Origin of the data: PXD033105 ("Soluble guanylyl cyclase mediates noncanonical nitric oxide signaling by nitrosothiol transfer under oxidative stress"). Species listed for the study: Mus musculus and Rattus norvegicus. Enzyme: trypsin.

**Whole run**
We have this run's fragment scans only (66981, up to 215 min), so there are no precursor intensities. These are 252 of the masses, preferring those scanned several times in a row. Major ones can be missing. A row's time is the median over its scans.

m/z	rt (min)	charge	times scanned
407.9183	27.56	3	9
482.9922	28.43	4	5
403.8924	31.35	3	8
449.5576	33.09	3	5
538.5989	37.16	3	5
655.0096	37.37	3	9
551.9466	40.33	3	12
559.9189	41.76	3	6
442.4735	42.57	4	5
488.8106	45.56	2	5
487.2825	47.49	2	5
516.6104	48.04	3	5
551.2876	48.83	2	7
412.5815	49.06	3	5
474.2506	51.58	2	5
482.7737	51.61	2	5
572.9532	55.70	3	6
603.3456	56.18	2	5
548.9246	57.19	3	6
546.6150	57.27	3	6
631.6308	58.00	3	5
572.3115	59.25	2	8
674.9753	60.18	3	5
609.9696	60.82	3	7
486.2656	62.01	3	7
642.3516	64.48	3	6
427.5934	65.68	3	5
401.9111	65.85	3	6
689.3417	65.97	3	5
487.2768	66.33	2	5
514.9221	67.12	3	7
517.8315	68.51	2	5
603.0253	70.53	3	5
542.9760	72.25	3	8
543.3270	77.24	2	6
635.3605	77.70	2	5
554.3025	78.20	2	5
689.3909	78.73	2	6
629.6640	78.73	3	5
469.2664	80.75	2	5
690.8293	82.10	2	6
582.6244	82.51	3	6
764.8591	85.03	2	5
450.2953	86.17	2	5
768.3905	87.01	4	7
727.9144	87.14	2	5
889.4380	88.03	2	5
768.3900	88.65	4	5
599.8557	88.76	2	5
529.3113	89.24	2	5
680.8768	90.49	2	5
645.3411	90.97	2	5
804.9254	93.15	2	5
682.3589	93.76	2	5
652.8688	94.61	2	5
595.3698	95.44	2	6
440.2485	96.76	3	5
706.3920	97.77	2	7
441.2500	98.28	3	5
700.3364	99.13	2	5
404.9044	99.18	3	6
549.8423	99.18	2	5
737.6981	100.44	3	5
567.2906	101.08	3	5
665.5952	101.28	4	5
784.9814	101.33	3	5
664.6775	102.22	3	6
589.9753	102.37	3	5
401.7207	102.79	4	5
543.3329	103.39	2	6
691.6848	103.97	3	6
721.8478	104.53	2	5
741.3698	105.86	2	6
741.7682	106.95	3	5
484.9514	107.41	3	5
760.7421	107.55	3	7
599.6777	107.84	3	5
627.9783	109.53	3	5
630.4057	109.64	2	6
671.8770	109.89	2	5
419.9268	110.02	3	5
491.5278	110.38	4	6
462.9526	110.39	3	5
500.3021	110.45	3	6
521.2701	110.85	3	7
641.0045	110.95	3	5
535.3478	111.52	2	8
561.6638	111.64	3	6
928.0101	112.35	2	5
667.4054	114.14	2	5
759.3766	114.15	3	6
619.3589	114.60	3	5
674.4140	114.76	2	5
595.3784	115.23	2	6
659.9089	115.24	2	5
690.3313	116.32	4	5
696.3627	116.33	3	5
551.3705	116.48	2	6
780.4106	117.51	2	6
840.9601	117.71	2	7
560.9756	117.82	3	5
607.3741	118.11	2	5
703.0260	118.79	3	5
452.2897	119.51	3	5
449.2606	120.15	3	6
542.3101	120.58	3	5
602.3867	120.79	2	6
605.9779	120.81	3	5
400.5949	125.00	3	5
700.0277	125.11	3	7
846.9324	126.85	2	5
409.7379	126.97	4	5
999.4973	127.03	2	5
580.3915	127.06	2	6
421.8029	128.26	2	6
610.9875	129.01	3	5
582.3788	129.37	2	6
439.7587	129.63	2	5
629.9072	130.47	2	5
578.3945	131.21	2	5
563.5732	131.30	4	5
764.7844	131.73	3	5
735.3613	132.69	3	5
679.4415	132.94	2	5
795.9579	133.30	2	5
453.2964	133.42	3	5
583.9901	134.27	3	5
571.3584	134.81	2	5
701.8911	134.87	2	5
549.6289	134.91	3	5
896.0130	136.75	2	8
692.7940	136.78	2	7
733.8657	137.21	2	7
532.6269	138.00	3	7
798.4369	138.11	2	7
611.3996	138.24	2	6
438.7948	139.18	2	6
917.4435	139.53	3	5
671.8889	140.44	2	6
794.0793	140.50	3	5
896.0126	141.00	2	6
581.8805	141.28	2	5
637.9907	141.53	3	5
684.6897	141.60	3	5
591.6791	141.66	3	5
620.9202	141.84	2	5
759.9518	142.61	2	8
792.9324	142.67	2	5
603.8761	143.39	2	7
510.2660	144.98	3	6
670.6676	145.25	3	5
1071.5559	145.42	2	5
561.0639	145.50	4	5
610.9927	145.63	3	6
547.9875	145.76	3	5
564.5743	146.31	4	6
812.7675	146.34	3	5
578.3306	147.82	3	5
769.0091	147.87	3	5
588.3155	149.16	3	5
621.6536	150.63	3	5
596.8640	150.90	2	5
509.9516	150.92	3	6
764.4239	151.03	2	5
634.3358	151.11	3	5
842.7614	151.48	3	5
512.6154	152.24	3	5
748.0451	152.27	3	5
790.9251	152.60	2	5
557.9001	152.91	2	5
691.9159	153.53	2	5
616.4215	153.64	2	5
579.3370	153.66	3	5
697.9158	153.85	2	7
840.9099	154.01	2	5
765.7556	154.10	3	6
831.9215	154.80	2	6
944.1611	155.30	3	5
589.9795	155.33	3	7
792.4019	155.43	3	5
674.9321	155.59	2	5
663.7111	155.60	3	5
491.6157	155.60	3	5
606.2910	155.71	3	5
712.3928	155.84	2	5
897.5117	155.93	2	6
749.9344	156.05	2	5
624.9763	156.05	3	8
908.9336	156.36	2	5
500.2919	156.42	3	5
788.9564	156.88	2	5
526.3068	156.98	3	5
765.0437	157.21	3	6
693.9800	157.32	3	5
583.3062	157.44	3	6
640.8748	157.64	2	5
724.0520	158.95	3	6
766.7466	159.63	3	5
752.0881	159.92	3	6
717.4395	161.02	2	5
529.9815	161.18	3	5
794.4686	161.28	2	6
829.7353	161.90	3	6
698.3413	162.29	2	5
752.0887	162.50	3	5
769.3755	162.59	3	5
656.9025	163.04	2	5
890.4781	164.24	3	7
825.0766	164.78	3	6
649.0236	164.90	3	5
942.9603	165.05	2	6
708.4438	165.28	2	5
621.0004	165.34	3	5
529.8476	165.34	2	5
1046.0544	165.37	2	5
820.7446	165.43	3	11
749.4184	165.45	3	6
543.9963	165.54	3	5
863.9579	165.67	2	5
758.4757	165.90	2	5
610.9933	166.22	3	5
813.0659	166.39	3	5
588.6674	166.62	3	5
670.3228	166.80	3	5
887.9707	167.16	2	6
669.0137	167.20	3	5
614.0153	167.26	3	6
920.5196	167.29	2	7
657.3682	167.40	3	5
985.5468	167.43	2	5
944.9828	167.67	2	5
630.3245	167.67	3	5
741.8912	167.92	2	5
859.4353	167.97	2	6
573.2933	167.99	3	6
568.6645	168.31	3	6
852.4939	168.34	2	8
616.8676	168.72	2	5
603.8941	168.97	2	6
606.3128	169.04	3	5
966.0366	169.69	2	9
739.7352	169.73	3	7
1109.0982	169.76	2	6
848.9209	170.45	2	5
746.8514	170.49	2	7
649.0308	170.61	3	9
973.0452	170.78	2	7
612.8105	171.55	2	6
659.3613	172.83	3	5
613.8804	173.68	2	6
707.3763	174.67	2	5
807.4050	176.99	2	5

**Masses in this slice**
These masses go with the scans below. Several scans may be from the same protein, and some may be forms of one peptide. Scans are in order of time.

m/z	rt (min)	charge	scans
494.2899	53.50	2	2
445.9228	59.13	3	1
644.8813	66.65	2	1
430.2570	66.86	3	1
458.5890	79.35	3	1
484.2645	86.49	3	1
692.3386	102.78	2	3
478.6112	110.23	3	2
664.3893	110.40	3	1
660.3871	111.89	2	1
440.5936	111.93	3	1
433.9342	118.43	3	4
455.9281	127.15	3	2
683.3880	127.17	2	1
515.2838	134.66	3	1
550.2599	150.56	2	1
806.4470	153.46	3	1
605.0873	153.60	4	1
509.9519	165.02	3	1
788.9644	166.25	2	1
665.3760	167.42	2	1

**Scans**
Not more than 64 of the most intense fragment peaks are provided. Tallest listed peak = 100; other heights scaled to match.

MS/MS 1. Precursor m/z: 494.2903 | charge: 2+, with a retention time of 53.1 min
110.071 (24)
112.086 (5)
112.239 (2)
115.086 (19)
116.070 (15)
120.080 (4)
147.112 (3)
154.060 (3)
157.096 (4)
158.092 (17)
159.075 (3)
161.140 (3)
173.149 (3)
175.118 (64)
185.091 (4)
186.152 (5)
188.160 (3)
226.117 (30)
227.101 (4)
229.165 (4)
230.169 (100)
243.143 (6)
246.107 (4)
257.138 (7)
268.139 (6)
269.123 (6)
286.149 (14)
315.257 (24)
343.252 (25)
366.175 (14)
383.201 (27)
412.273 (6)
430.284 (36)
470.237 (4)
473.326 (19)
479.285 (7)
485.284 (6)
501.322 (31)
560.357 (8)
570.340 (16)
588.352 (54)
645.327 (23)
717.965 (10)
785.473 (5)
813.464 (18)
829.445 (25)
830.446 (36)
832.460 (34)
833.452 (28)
Sequences that fit:
* (tmt)-ISASPQR	about even
Protein: Aspartyl aminopeptidase (Dnpep, Q9Z2W0, Mus musculus), if the peptide is right
Explained peaks:
175.118	y1 +R
645.327	y6
343.252	b1 +(tmt)-I
430.284	b2 +S
501.322	b3 +A
588.352	b4 +S
813.464	b6 +PQ
158.092	y1-NH3
286.149	y2-NH3
383.201	y3-NH3
470.237	y4-NH3
412.273	b2-H2O
570.340	b4-H2O
315.257	a1
473.326	a3
560.357	a4
785.473	a6
485.284	parent-H2O 2+
157.096	internal SP-CO
159.075	internal SA
185.091	internal SP
226.117	internal PQ
246.107	internal SAS
112.086	immonium R-NH3
230.169	tag ion

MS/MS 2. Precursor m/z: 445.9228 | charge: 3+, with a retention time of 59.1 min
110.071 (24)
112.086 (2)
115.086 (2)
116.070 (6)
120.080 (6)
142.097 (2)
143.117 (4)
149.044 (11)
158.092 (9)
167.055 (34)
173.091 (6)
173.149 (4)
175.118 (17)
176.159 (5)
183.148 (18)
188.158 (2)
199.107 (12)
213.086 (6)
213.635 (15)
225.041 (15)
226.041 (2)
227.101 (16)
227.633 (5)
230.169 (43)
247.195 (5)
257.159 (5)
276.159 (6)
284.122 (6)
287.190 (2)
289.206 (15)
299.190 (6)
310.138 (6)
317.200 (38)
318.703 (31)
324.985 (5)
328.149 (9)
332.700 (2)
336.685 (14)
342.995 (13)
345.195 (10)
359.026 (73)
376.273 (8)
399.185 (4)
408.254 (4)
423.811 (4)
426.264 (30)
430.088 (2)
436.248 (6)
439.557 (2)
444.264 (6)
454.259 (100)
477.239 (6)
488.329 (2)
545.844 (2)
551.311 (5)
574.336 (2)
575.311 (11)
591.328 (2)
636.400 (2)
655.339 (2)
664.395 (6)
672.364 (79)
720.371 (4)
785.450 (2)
Sequences that fit:
* (tmt)-SHPLPETAVR	almost certain
Protein: Pre-mRNA-splicing factor SYF1 (Xab2, Q99PK0, Rattus norvegicus)
Explained peaks:
175.118	y1 +R
575.311	y5
672.364	y6 +P
336.685	y6 2+
785.450	y7 +L
317.200	b1 +(tmt)-S
454.259	b2 +H
227.633	b2 2+
551.311	b3 +P
276.159	b3 2+
664.395	b4 +L
332.700	b4 2+
158.092	y1-NH3
257.159	y2-NH3
655.339	y6-NH3
436.248	b2-H2O
289.206	a1
426.264	a2
636.400	a4
173.091	internal TA
199.107	internal PE-CO
227.101	internal PE
310.138	internal PET-H2O
328.149	internal PET
399.185	internal PETA
110.071	immonium H
112.086	immonium R-NH3
230.169	tag ion

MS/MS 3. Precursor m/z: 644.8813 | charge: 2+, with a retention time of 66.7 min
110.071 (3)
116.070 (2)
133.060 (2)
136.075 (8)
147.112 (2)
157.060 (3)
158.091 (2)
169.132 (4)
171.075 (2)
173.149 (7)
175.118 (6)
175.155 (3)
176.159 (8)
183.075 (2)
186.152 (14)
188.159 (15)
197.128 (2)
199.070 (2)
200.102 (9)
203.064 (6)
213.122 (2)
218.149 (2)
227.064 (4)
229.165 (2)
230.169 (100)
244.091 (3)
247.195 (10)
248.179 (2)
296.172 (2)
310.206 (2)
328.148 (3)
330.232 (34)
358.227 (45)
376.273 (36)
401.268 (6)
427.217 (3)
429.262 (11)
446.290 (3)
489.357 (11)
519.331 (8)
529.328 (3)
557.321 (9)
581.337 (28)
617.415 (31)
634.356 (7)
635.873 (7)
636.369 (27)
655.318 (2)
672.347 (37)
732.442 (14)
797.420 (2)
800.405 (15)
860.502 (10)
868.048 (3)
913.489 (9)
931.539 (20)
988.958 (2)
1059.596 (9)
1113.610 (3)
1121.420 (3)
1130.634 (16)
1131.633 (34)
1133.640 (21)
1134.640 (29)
Sequences that fit:
* (tmt)-QAQDQIK(tmt)	almost certain
Protein: Ezrin (Ezr, P31977, Rattus norvegicus)
Explained peaks:
376.273	y1 +K(tmt)
489.357	y2 +I
617.415	y3 +Q
732.442	y4 +D
860.502	y5 +Q
931.539	y6 +A
358.227	b1 +(tmt)-Q
429.262	b2 +A
557.321	b3 +Q
672.347	b4 +D
800.405	b5 +Q
913.489	b6 +I
655.318	b4-NH3
330.232	a1
401.268	a2
529.328	a3
635.873	parent-H2O 2+
636.369	parent-NH3 2+
200.102	internal AQ
244.091	internal QD
230.169	tag ion

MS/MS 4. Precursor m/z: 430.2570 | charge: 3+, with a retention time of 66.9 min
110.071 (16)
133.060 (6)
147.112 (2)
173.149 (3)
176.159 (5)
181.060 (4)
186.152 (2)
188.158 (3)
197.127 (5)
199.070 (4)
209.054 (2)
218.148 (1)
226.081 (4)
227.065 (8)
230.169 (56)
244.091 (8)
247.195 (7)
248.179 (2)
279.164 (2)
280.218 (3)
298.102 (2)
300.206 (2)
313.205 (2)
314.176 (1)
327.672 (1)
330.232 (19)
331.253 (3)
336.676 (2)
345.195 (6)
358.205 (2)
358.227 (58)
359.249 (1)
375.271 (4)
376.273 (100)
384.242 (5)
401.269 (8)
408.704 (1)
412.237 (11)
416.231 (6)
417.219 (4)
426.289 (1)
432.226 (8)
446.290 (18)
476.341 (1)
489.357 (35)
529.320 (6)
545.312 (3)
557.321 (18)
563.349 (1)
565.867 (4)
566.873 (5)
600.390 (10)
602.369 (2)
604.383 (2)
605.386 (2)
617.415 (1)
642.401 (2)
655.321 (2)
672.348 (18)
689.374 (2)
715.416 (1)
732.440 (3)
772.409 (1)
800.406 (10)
Same neutral mass as scan 3, at another charge and at about the same time. The peaks in common include scan 3's b1, b3, b4, b5, y1, y2, y3 and y4.
Sequences that fit:
* (tmt)-QAQDQIK(tmt)	almost certain
Protein: Ezrin (Ezr, P31977, Rattus norvegicus)
Explained peaks:
376.273	y1 +K(tmt)
489.357	y2 +I
617.415	y3 +Q
732.440	y4 +D
358.227	b1 +(tmt)-Q
557.321	b3 +AQ
672.348	b4 +D
800.406	b5 +Q
359.249	y1-NH3
600.390	y3-NH3
715.416	y4-NH3
412.237	b2-NH3
655.321	b4-NH3
330.232	a1
401.269	a2
772.409	a5
244.091	internal QD
230.169	tag ion

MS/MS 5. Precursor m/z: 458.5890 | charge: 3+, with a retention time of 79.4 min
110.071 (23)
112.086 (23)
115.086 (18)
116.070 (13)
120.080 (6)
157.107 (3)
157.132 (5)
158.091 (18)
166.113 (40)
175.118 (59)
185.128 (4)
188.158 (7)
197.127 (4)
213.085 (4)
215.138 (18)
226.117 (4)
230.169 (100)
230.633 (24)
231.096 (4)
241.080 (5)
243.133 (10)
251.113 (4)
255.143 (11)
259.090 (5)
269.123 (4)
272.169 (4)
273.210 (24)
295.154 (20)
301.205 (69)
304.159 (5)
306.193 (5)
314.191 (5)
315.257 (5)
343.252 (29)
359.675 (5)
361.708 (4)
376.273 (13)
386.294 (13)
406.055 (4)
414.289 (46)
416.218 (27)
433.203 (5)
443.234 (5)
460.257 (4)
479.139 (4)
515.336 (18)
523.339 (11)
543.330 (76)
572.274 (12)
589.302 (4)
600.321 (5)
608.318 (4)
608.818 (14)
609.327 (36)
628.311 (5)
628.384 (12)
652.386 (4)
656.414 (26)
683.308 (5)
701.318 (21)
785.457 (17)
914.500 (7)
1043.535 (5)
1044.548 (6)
Sequences that fit:
* (tmt)-ALQ(deam)LEEERR	almost certain
Protein: Ezrin (Ezr, P31977, Rattus norvegicus)
Explained peaks:
175.118	y1 +R
166.113	y2 2+ +R
460.257	y3 +E
230.633	y3 2+
589.302	y4 +E
295.154	y4 2+
359.675	y5 2+ +E
416.218	y6 2+ +L
301.205	b1 +(tmt)-A
414.289	b2 +L
543.330	b3 +Q(deam)
656.414	b4 +L
785.457	b5 +E
914.500	b6 +E
1043.535	b7 +E
600.321	b8 2+ +R
157.107	y1-H2O
158.091	y1-NH3
314.191	y2-NH3
443.234	y3-NH3
572.274	y4-NH3
701.318	y5-NH3
273.210	a1
386.294	a2
515.336	a3
215.138	internal LQ(deam)-CO
231.096	internal EE-CO
241.080	internal EE-H2O
243.133	internal LQ(deam)
259.090	internal EE
112.086	immonium R-NH3
230.169	tag ion

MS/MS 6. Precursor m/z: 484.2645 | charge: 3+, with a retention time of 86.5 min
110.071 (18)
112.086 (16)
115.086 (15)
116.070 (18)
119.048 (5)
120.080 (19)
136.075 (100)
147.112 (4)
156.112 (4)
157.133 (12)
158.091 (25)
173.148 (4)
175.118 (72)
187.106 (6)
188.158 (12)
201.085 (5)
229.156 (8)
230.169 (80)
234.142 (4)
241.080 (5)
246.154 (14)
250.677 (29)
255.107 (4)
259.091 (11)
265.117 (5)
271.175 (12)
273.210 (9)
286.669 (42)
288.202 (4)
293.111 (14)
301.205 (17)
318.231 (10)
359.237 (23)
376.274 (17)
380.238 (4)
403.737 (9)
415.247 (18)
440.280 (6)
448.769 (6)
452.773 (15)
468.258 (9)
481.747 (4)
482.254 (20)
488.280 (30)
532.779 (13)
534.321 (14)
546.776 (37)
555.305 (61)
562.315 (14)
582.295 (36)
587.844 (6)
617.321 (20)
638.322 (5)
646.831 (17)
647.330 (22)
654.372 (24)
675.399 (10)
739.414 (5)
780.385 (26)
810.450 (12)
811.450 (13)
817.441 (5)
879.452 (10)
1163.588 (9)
Sequences that fit:
* (tmt)-ARDVYEEAIR	almost certain
Protein: Pre-mRNA-splicing factor SYF1 (Xab2, Q99PK0, Rattus norvegicus)
Explained peaks:
175.118	y1 +R
288.202	y2 +I
359.237	y3 +A
488.280	y4 +E
617.321	y5 +E
780.385	y6 +Y
879.452	y7 +V
301.205	b1 +(tmt)-A
229.156	b2 2+ +R
286.669	b3 2+ +D
482.254	b6 2+ +VYE
546.776	b7 2+ +E
1163.588	b8 +A
582.295	b8 2+
158.091	y1-NH3
271.175	y2-NH3
440.280	b2-NH3
555.305	b3-NH3
654.372	b4-NH3
817.441	b5-NH3
273.210	a1
201.085	internal EA
241.080	internal EE-H2O
259.091	internal EE
265.117	internal YE-CO
293.111	internal YE
112.086	immonium R-NH3
136.075	immonium Y
230.169	tag ion

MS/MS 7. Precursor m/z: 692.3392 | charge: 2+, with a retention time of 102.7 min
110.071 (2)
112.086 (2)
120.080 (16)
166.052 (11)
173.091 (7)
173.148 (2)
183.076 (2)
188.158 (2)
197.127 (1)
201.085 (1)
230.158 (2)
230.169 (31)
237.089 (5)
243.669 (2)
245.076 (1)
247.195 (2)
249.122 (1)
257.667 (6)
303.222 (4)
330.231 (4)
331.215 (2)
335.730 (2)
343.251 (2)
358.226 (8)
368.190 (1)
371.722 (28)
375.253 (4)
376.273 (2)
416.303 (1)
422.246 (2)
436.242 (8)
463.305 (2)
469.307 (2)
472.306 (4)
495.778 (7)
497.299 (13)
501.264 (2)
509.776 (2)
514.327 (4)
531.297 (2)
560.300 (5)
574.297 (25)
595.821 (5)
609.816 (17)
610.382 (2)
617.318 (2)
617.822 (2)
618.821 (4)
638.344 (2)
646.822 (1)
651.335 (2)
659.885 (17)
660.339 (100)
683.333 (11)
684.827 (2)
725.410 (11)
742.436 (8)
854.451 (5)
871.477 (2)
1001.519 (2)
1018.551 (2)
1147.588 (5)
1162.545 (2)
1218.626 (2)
Sequences that fit:
* (tmt)-QRIDEFEAM(ox)	almost certain
Protein: Ezrin (Ezr, P31977, Rattus norvegicus) (or a close relative)
Explained peaks:
166.052	y1 +M(ox)
237.089	y2 +A
358.226	b1 +(tmt)-Q
514.327	b2 +R
742.436	b4 +ID
371.722	b4 2+
871.477	b5 +E
436.242	b5 2+
1018.551	b6 +F
509.776	b6 2+
1147.588	b7 +E
574.297	b7 2+
1218.626	b8 +A
609.816	b8 2+
173.091	y2-CH4SO
497.299	b2-NH3
610.382	b3-NH3
725.410	b4-NH3
854.451	b5-NH3
1001.519	b6-NH3
501.264	b6-NH3 2+
330.231	a1
660.339	parent-CH4SO 2+
683.333	parent-H2O 2+
183.076	internal EA-H2O
201.085	internal EA
245.076	internal DE
112.086	immonium R-NH3
120.080	immonium F
230.169	tag ion

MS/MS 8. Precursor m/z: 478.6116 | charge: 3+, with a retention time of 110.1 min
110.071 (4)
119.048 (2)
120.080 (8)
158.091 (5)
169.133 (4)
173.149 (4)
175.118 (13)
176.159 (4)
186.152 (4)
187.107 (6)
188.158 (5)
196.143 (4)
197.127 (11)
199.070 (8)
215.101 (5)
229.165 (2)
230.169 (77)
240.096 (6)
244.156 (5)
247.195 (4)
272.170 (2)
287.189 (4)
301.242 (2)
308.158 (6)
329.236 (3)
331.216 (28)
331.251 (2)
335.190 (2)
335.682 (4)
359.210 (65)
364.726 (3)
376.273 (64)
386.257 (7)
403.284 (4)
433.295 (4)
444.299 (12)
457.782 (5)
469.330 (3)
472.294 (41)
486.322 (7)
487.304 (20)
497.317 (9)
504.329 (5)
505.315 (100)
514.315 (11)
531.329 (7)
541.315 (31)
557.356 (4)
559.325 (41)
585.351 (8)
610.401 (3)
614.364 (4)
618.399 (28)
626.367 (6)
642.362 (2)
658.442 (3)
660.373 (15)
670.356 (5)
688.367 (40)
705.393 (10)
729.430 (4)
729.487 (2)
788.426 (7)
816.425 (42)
Sequences that fit:
* (tmt)-ELSEQIEK(tmt)	almost certain
Protein: Ezrin (Ezr, P31977, Rattus norvegicus)
Explained peaks:
376.273	y1 +K(tmt)
505.315	y2 +E
618.399	y3 +I
359.210	b1 +(tmt)-E
472.294	b2 +L
559.325	b3 +S
688.367	b4 +E
816.425	b5 +Q
487.304	y2-H2O
244.156	y2-H2O 2+
729.430	y4-NH3
364.726	y4-H2O 2+
541.315	b3-H2O
670.356	b4-H2O
331.216	a1
444.299	a2
531.329	a3
660.373	a4
788.426	a5
230.169	tag ion

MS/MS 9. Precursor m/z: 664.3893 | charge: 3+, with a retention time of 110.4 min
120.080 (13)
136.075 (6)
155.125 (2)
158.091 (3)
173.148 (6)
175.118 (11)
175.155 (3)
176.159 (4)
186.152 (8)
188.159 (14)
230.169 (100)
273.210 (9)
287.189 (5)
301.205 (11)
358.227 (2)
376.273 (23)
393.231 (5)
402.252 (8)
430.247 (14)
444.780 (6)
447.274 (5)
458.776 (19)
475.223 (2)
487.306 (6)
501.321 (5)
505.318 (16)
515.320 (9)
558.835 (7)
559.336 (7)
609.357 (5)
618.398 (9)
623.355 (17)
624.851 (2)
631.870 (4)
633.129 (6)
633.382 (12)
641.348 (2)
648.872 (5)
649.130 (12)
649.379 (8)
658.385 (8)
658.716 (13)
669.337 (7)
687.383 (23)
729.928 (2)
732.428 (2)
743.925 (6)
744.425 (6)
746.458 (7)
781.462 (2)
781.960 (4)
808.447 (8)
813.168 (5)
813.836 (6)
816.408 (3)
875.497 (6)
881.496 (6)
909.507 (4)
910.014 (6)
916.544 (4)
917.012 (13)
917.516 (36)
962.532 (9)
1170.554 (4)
Against scan 8, this peptide measures about 557.33 Da heavier. The peaks in common include scan 8's y1, y2 and y3. Shifted by that mass: scan 8's b1 to 916.544 (b4 here).
Sequences that fit:
* (tmt)-AEK(tmt)ELSEQIEK(tmt)	almost certain
Protein: Ezrin (Ezr, P31977, Rattus norvegicus)
Explained peaks:
376.273	y1 +K(tmt)
505.318	y2 +E
618.398	y3 +I
746.458	y4 +Q
875.497	y5 +E
962.532	y6 +S
781.462	y9 2+ +K(tmt)EL
301.205	b1 +(tmt)-A
430.247	b2 +E
916.544	b4 +K(tmt)E
458.776	b4 2+
515.320	b5 2+ +L
558.835	b6 2+ +S
623.355	b7 2+ +E
687.383	b8 2+ +Q
743.925	b9 2+ +I
808.447	b10 2+ +E
487.306	y2-H2O
273.210	a1
402.252	a2
658.385	parent-H2O 3+
658.716	parent-NH3 3+
230.169	tag ion
559.336	b6 2+ M+1
744.425	b9 2+ M+1
781.960	y9 2+ M+1

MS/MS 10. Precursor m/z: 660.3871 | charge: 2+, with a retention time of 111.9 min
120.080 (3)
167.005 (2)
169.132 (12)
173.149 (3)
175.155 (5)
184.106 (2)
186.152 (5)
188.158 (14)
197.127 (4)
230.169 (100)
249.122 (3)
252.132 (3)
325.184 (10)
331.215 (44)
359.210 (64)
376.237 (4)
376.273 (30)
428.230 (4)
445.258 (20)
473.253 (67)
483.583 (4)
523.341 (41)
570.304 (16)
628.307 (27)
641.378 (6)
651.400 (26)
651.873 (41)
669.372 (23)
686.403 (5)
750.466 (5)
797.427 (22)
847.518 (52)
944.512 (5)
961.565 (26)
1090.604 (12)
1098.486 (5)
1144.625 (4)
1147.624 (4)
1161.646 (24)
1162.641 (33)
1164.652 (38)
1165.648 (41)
Sequences that fit:
* (tmt)-ENPVQFK(tmt)	almost certain
Protein: Ezrin (Ezr, P31977, Rattus norvegicus)
Explained peaks:
376.273	y1 +K(tmt)
523.341	y2 +F
651.400	y3 +Q
750.466	y4 +V
847.518	y5 +P
961.565	y6 +N
359.210	b1 +(tmt)-E
473.253	b2 +N
570.304	b3 +P
669.372	b4 +V
797.427	b5 +Q
331.215	a1
445.258	a2
641.378	a4
651.873	parent-NH3 2+
169.132	internal PV-CO
197.127	internal PV
325.184	internal PVQ
120.080	immonium F
230.169	tag ion

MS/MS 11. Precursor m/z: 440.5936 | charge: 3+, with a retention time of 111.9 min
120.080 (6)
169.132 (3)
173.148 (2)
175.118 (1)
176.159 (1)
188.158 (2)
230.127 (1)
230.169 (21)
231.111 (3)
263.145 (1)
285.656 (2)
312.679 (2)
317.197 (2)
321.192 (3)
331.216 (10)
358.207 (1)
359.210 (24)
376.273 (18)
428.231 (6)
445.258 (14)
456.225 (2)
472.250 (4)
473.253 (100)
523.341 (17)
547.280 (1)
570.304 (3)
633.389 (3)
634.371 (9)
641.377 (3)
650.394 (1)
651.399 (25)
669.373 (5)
The same neutral mass as scan 10, at another charge and at about the same time. Shared peaks include scan 10's b1, b2, b3, b4, y1, y2 and y3.
Sequences that fit:
* (tmt)-ENPVQFK(tmt)	almost certain
Protein: Ezrin (Ezr, P31977, Rattus norvegicus)
Explained peaks:
376.273	y1 +K(tmt)
523.341	y2 +F
651.399	y3 +Q
321.192	y6 3+ +NPV
359.210	b1 +(tmt)-E
473.253	b2 +N
570.304	b3 +P
669.373	b4 +V
633.389	y3-H2O
634.371	y3-NH3
456.225	b2-NH3
331.216	a1
445.258	a2
641.377	a4
472.250	internal PVQF
120.080	immonium F
230.169	tag ion

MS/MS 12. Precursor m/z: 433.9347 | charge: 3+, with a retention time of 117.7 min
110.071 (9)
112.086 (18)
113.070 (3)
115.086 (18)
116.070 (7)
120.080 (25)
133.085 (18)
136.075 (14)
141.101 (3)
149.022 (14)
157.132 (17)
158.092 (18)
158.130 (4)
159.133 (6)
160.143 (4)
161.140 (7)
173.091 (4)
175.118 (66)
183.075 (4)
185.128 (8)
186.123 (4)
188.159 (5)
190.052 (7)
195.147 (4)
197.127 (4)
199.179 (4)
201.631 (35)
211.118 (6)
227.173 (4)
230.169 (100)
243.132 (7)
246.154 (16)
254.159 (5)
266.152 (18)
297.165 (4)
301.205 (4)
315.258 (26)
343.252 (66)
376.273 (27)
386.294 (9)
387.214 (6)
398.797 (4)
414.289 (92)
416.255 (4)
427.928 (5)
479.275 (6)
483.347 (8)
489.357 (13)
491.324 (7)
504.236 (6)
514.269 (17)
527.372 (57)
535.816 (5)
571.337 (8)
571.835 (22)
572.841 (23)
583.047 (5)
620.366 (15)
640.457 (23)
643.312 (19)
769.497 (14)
Sequences that fit:
* (tmt)-IALLEEARR	almost certain
Protein: Ezrin (Ezr, P31977, Rattus norvegicus)
Explained peaks:
175.118	y1 +R
201.631	y3 2+ +AR
266.152	y4 2+ +E
387.214	y6 2+ +LE
479.275	y8 2+ +AL
343.252	b1 +(tmt)-I
414.289	b2 +A
527.372	b3 +L
640.457	b4 +L
769.497	b5 +E
158.092	y1-NH3
514.269	y4-NH3
643.312	y5-NH3
315.258	a1
386.294	a2
427.928	parent-H2O 3+
157.132	internal AL-CO
185.128	internal AL
199.179	internal LL-CO
227.173	internal LL
243.132	internal LE
112.086	immonium R-NH3
230.169	tag ion

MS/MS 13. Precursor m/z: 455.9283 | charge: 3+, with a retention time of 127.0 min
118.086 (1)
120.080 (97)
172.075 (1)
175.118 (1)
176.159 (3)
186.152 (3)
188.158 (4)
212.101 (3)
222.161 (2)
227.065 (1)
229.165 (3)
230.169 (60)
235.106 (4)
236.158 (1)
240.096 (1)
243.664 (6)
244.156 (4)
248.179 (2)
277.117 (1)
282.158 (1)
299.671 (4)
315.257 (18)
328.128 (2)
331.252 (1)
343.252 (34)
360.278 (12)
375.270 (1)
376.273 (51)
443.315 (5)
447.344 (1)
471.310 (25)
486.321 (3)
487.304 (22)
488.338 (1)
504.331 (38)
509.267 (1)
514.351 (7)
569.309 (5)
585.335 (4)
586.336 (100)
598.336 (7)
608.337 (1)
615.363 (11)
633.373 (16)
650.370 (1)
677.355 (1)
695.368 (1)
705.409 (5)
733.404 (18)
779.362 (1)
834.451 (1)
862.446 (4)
Sequences that fit:
* (tmt)-LQDFEQK(tmt)	almost certain
Protein: Ezrin (Ezr, P31977, Rattus norvegicus)
Explained peaks:
376.273	y1 +K(tmt)
504.331	y2 +Q
633.373	y3 +E
343.252	b1 +(tmt)-L
471.310	b2 +Q
586.336	b3 +D
733.404	b4 +F
862.446	b5 +E
486.321	y2-H2O
487.304	y2-NH3
244.156	y2-NH3 2+
615.363	y3-H2O
569.309	b3-NH3
315.257	a1
443.315	a2
705.409	a4
834.451	a5
277.117	internal FE
120.080	immonium F
230.169	tag ion

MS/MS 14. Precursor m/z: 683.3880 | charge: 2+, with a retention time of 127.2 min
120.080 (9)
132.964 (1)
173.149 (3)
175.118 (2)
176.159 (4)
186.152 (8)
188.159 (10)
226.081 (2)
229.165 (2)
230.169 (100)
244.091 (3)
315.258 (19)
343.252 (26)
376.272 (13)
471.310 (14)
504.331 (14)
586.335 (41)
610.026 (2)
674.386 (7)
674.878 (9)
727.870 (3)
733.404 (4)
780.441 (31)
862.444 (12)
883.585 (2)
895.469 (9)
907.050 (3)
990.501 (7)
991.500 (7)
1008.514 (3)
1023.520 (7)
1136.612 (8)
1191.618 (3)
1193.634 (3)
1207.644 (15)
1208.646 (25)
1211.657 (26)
The same neutral mass as scan 13, in a different charge state and at about the same time. Shared peaks include that scan's b1, b2, b3, b4, b5, y1 and y2.
Sequences that fit:
* (tmt)-LQDFEQK(tmt)	almost certain
Protein: Ezrin (Ezr, P31977, Rattus norvegicus)
Explained peaks:
376.272	y1 +K(tmt)
504.331	y2 +Q
780.441	y4 +FE
895.469	y5 +D
1023.520	y6 +Q
343.252	b1 +(tmt)-L
471.310	b2 +Q
586.335	b3 +D
733.404	b4 +F
862.444	b5 +E
990.501	b6 +Q
315.258	a1
674.386	parent-H2O 2+
674.878	parent-NH3 2+
244.091	internal QD
120.080	immonium F
230.169	tag ion
991.500	b6 M+1

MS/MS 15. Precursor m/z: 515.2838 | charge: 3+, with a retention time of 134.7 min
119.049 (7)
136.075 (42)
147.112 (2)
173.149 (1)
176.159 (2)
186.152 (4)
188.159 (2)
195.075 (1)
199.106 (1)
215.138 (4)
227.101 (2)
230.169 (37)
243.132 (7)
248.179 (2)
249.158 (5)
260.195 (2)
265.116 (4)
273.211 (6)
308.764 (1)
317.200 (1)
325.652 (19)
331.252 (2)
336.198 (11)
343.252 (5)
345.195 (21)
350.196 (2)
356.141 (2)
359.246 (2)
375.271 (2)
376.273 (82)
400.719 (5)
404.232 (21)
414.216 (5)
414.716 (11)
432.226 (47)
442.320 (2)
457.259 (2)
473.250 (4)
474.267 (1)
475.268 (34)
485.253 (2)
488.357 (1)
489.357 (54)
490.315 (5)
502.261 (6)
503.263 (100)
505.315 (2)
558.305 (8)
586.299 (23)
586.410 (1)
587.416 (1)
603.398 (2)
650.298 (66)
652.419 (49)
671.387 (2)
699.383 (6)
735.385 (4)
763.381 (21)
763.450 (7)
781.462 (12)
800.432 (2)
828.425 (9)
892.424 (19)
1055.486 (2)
Sequences that fit:
* (tmt)-DSAM(ox)LEYLK(tmt)	almost certain
Protein: Ezrin (Ezr, P31977, Rattus norvegicus)
Explained peaks:
376.273	y1 +K(tmt)
489.357	y2 +L
652.419	y3 +Y
781.462	y4 +E
345.195	b1 +(tmt)-D
432.226	b2 +S
503.263	b3 +A
650.298	b4 +M(ox)
763.381	b5 +L
892.424	b6 +E
1055.486	b7 +Y
359.246	y1-NH3
763.450	y4-H2O
414.216	b2-H2O
485.253	b3-H2O
586.299	b4-CH4SO
699.383	b5-CH4SO
828.425	b6-CH4SO
317.200	a1
404.232	a2
475.268	a3
735.385	a5
215.138	internal LE-CO
243.132	internal LE
136.075	immonium Y
230.169	tag ion

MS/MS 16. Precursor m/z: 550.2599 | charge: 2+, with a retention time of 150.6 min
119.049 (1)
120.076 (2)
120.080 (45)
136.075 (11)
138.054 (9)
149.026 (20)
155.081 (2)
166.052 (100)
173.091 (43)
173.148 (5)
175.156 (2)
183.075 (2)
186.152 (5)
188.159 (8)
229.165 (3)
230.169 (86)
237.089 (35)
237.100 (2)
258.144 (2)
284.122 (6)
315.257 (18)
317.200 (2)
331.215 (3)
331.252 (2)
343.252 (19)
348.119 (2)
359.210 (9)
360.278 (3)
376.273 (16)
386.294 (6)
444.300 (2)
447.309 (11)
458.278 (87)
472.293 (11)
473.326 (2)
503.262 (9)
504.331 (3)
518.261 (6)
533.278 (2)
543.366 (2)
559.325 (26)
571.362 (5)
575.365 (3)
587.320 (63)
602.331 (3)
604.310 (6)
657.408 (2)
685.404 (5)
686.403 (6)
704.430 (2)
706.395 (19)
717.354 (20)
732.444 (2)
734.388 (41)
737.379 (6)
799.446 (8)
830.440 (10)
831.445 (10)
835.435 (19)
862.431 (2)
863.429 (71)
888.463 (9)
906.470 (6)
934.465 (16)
Relative to scan 7, this peptide measures about 284.16 Da lighter. Shared peaks include scan 7's y1 and y2. Shifted by that mass: scan 7's b4 to 458.278 (b2 here), b5 to 587.320 (b3 here), b6 to 734.388 (b4 here), b7 to 863.429 (b5 here), b8 to 934.465 (b6 here).
Sequences that fit:
* (tmt)-IDEFEAM(ox)	almost certain
Protein: Ezrin (Ezr, P31977, Rattus norvegicus) (or a close relative)
Explained peaks:
166.052	y1 +M(ox)
237.089	y2 +A
343.252	b1 +(tmt)-I
458.278	b2 +D
587.320	b3 +E
734.388	b4 +F
863.429	b5 +E
934.465	b6 +A
173.091	y2-CH4SO
348.119	y3-H2O
315.257	a1
559.325	a3
706.395	a4
835.435	a5
906.470	a6
518.261	parent-CH4SO 2+
120.080	immonium F
230.169	tag ion

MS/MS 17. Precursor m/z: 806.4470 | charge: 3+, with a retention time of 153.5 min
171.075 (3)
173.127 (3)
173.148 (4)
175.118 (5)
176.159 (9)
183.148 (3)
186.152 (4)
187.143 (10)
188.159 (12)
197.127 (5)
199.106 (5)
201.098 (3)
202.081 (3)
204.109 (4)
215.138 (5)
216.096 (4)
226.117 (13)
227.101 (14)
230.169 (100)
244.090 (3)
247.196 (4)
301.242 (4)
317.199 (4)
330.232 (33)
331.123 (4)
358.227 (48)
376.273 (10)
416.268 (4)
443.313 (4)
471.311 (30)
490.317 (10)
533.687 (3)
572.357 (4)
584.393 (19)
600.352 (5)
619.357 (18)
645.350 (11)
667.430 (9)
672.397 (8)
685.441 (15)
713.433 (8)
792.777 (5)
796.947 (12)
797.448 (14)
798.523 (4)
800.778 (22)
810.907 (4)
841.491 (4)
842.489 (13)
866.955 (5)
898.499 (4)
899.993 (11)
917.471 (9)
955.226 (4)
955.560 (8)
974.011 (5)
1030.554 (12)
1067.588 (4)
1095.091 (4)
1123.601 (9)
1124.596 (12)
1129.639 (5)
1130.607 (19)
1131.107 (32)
Sequences that fit:
* (tmt)-QLLTLSNELSQARDENK(tmt)	almost certain
Protein: Ezrin (Ezr, P31977, Rattus norvegicus)
Explained peaks:
376.273	y1 +K(tmt)
490.317	y2 +N
619.357	y3 +E
645.350	y9 2+
866.955	y13 2+
917.471	y14 2+ +T
974.011	y15 2+ +L
1030.554	y16 2+ +L
358.227	b1 +(tmt)-Q
471.311	b2 +L
584.393	b3 +L
685.441	b4 +T
798.523	b5 +L
899.993	b14 2+
667.430	b4-H2O
330.232	a1
443.313	a2
800.778	parent-NH3 3+
187.143	internal LT-CO
197.127	internal LT-H2O
202.081	internal SN
215.138	internal LT
216.096	internal SQ
244.090	internal NE
331.123	internal SNE
230.169	tag ion

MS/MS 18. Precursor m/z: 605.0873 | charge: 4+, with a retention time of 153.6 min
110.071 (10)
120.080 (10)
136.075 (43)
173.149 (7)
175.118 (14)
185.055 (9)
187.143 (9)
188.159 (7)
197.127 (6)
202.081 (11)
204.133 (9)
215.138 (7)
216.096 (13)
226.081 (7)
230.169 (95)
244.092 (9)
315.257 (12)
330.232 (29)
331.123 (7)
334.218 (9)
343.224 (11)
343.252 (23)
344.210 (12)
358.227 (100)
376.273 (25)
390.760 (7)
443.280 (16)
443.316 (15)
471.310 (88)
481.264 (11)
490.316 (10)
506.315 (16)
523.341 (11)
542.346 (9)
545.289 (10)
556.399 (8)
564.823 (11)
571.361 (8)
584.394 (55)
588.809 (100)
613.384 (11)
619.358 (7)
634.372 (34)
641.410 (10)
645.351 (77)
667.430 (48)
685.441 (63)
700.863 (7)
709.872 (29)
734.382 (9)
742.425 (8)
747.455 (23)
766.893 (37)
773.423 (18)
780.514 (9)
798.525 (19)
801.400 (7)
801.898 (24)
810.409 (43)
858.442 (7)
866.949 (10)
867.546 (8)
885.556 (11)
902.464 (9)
The same neutral mass as scan 17, in a different charge state and at about the same time. Recurring here: that scan's b3, b4, b5, y1, y2, y3, y9 2+ and y13 2+.
Sequences that fit:
* (tmt)-QLLTLSNELSQARDENK(tmt)	almost certain
Protein: Ezrin (Ezr, P31977, Rattus norvegicus)
Explained peaks:
376.273	y1 +K(tmt)
490.316	y2 +N
619.358	y3 +E
734.382	y4 +D
481.264	y6 2+ +AR
545.289	y7 2+ +Q
588.809	y8 2+ +S
645.351	y9 2+ +L
709.872	y10 2+ +E
766.893	y11 2+ +N
810.409	y12 2+ +S
866.949	y13 2+ +L
358.227	b1 +(tmt)-Q
471.310	b2 +L
584.394	b3 +L
685.441	b4 +T
798.525	b5 +L
885.556	b6 +S
700.863	y10-H2O 2+
801.400	y12-H2O 2+
801.898	y12-NH3 2+
858.442	y13-NH3 2+
667.430	b4-H2O
780.514	b5-H2O
867.546	b6-H2O
330.232	a1
443.316	a2
556.399	a3
187.143	internal LT-CO
197.127	internal LT-H2O
202.081	internal SN
215.138	internal LT
216.096	internal SQ
226.081	internal NE-H2O
244.092	internal NE
331.123	internal SNE
230.169	tag ion
Apparently also in the isolation window: (tmt)-IYQIYEGTAQIQR (3+), giving y1 175.118, b2 506.315, b3 634.372, b4 747.455, y7 773.423, y8 902.464

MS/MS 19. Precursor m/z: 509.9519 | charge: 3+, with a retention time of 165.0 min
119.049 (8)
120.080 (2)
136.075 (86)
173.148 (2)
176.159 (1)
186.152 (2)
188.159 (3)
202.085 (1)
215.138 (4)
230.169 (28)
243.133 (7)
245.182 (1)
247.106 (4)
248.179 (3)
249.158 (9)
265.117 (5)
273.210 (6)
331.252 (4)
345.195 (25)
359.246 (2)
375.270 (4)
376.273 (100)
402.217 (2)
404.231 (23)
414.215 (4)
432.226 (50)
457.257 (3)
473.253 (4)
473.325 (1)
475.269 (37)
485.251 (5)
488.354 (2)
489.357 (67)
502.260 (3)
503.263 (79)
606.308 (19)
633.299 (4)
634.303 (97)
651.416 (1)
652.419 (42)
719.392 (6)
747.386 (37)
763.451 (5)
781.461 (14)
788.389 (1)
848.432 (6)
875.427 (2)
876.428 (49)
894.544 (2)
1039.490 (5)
Relative to scan 15, the neutral mass is about 16.00 Da lighter. The peaks in common include scan 15's b1, b2, b3, y1, y2, y3 and y4. Shifted by that mass: scan 15's b4 to 634.303, b5 to 747.386, b6 to 876.428, b7 to 1039.490.
Sequences that fit:
* (tmt)-DSAMLEYLK(tmt)	almost certain
Protein: Ezrin (Ezr, P31977, Rattus norvegicus)
Explained peaks:
376.273	y1 +K(tmt)
489.357	y2 +L
245.182	y2 2+
652.419	y3 +Y
781.461	y4 +E
894.544	y5 +L
345.195	b1 +(tmt)-D
432.226	b2 +S
503.263	b3 +A
634.303	b4 +M
747.386	b5 +L
876.428	b6 +E
1039.490	b7 +Y
359.246	y1-NH3
763.451	y4-H2O
414.215	b2-H2O
485.251	b3-H2O
404.231	a2
475.269	a3
606.308	a4
719.392	a5
848.432	a6
215.138	internal LE-CO
243.133	internal LE
136.075	immonium Y
230.169	tag ion

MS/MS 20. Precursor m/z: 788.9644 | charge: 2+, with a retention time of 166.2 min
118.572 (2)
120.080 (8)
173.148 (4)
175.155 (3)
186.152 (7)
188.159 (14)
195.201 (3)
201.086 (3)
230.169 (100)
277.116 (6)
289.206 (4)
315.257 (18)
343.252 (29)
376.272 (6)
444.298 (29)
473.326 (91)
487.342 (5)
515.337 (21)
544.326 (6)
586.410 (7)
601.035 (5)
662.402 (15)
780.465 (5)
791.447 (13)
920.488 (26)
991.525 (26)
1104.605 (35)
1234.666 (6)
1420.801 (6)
Sequences that fit:
* (tmt)-LTAFEEAIPK(tmt)	almost certain
Protein: Aspartyl aminopeptidase (Dnpep, Q9Z2W0, Mus musculus)
Explained peaks:
376.272	y1 +K(tmt)
473.326	y2 +P
586.410	y3 +I
1234.666	y9
343.252	b1 +(tmt)-L
444.298	b2 +T
515.337	b3 +A
662.402	b4 +F
791.447	b5 +E
920.488	b6 +E
991.525	b7 +A
1104.605	b8 +I
315.257	a1
487.342	a3
201.086	internal EA
277.116	internal FE
120.080	immonium F
230.169	tag ion

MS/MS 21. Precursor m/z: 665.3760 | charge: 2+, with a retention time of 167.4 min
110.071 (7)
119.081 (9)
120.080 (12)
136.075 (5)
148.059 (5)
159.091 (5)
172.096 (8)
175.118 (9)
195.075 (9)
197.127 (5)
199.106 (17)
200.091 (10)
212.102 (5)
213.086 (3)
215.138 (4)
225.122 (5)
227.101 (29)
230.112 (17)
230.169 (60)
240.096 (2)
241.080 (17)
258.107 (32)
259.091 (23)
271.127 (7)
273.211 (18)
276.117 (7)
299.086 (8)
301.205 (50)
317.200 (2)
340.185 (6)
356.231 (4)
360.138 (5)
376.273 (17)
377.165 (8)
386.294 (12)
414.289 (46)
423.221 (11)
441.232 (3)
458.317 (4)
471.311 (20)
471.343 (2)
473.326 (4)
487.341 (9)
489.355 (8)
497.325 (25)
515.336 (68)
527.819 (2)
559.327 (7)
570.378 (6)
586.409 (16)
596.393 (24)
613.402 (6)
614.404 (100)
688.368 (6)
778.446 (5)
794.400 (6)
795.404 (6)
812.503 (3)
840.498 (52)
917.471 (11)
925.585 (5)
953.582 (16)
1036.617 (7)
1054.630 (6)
Sequences that fit: no confident match

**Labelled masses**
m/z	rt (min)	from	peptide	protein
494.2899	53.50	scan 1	(tmt)-ISASPQR (uncertain)	Dnpep, if the peptide is right
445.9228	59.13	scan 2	(tmt)-SHPLPETAVR	Xab2
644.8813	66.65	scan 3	(tmt)-QAQDQIK(tmt)	Ezr
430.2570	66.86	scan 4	(tmt)-QAQDQIK(tmt)	Ezr
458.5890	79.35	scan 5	(tmt)-ALQ(deam)LEEERR	Ezr
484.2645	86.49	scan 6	(tmt)-ARDVYEEAIR	Xab2
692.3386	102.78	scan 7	(tmt)-QRIDEFEAM(ox)	Ezr (or a close relative)
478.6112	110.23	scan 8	(tmt)-ELSEQIEK(tmt)	Ezr
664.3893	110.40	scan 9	(tmt)-AEK(tmt)ELSEQIEK(tmt)	Ezr
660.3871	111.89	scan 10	(tmt)-ENPVQFK(tmt)	Ezr
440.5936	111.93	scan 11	(tmt)-ENPVQFK(tmt)	Ezr
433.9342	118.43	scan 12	(tmt)-IALLEEARR	Ezr
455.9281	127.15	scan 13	(tmt)-LQDFEQK(tmt)	Ezr
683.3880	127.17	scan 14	(tmt)-LQDFEQK(tmt)	Ezr
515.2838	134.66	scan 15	(tmt)-DSAM(ox)LEYLK(tmt)	Ezr
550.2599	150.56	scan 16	(tmt)-IDEFEAM(ox)	Ezr (or a close relative)
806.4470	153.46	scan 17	(tmt)-QLLTLSNELSQARDENK(tmt)	Ezr
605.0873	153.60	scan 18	(tmt)-QLLTLSNELSQARDENK(tmt)	Ezr
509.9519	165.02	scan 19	(tmt)-DSAMLEYLK(tmt)	Ezr
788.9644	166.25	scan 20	(tmt)-LTAFEEAIPK(tmt)	Dnpep
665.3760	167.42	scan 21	no label	-

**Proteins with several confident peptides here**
- Scans 2 and 6: 2 peptides of Pre-mRNA-splicing factor SYF1 (Xab2, Q99PK0, Rattus norvegicus). These scans cover residues 158-167 and 275-284 of its 855 residues.
- Scans 3, 4, 5, 7, 8, 9, 10, 11, 12, 13, 14, 15, 16, 17, 18 and 19: 11 peptides of Ezrin (Ezr, P31977, Rattus norvegicus). These scans cover residues 73-79, 185-193, 351-357, 361-380, 406-412, 428-436, 530-546 and 578-586 of its 586 residues. 2 of the peptides could also come from a close relative.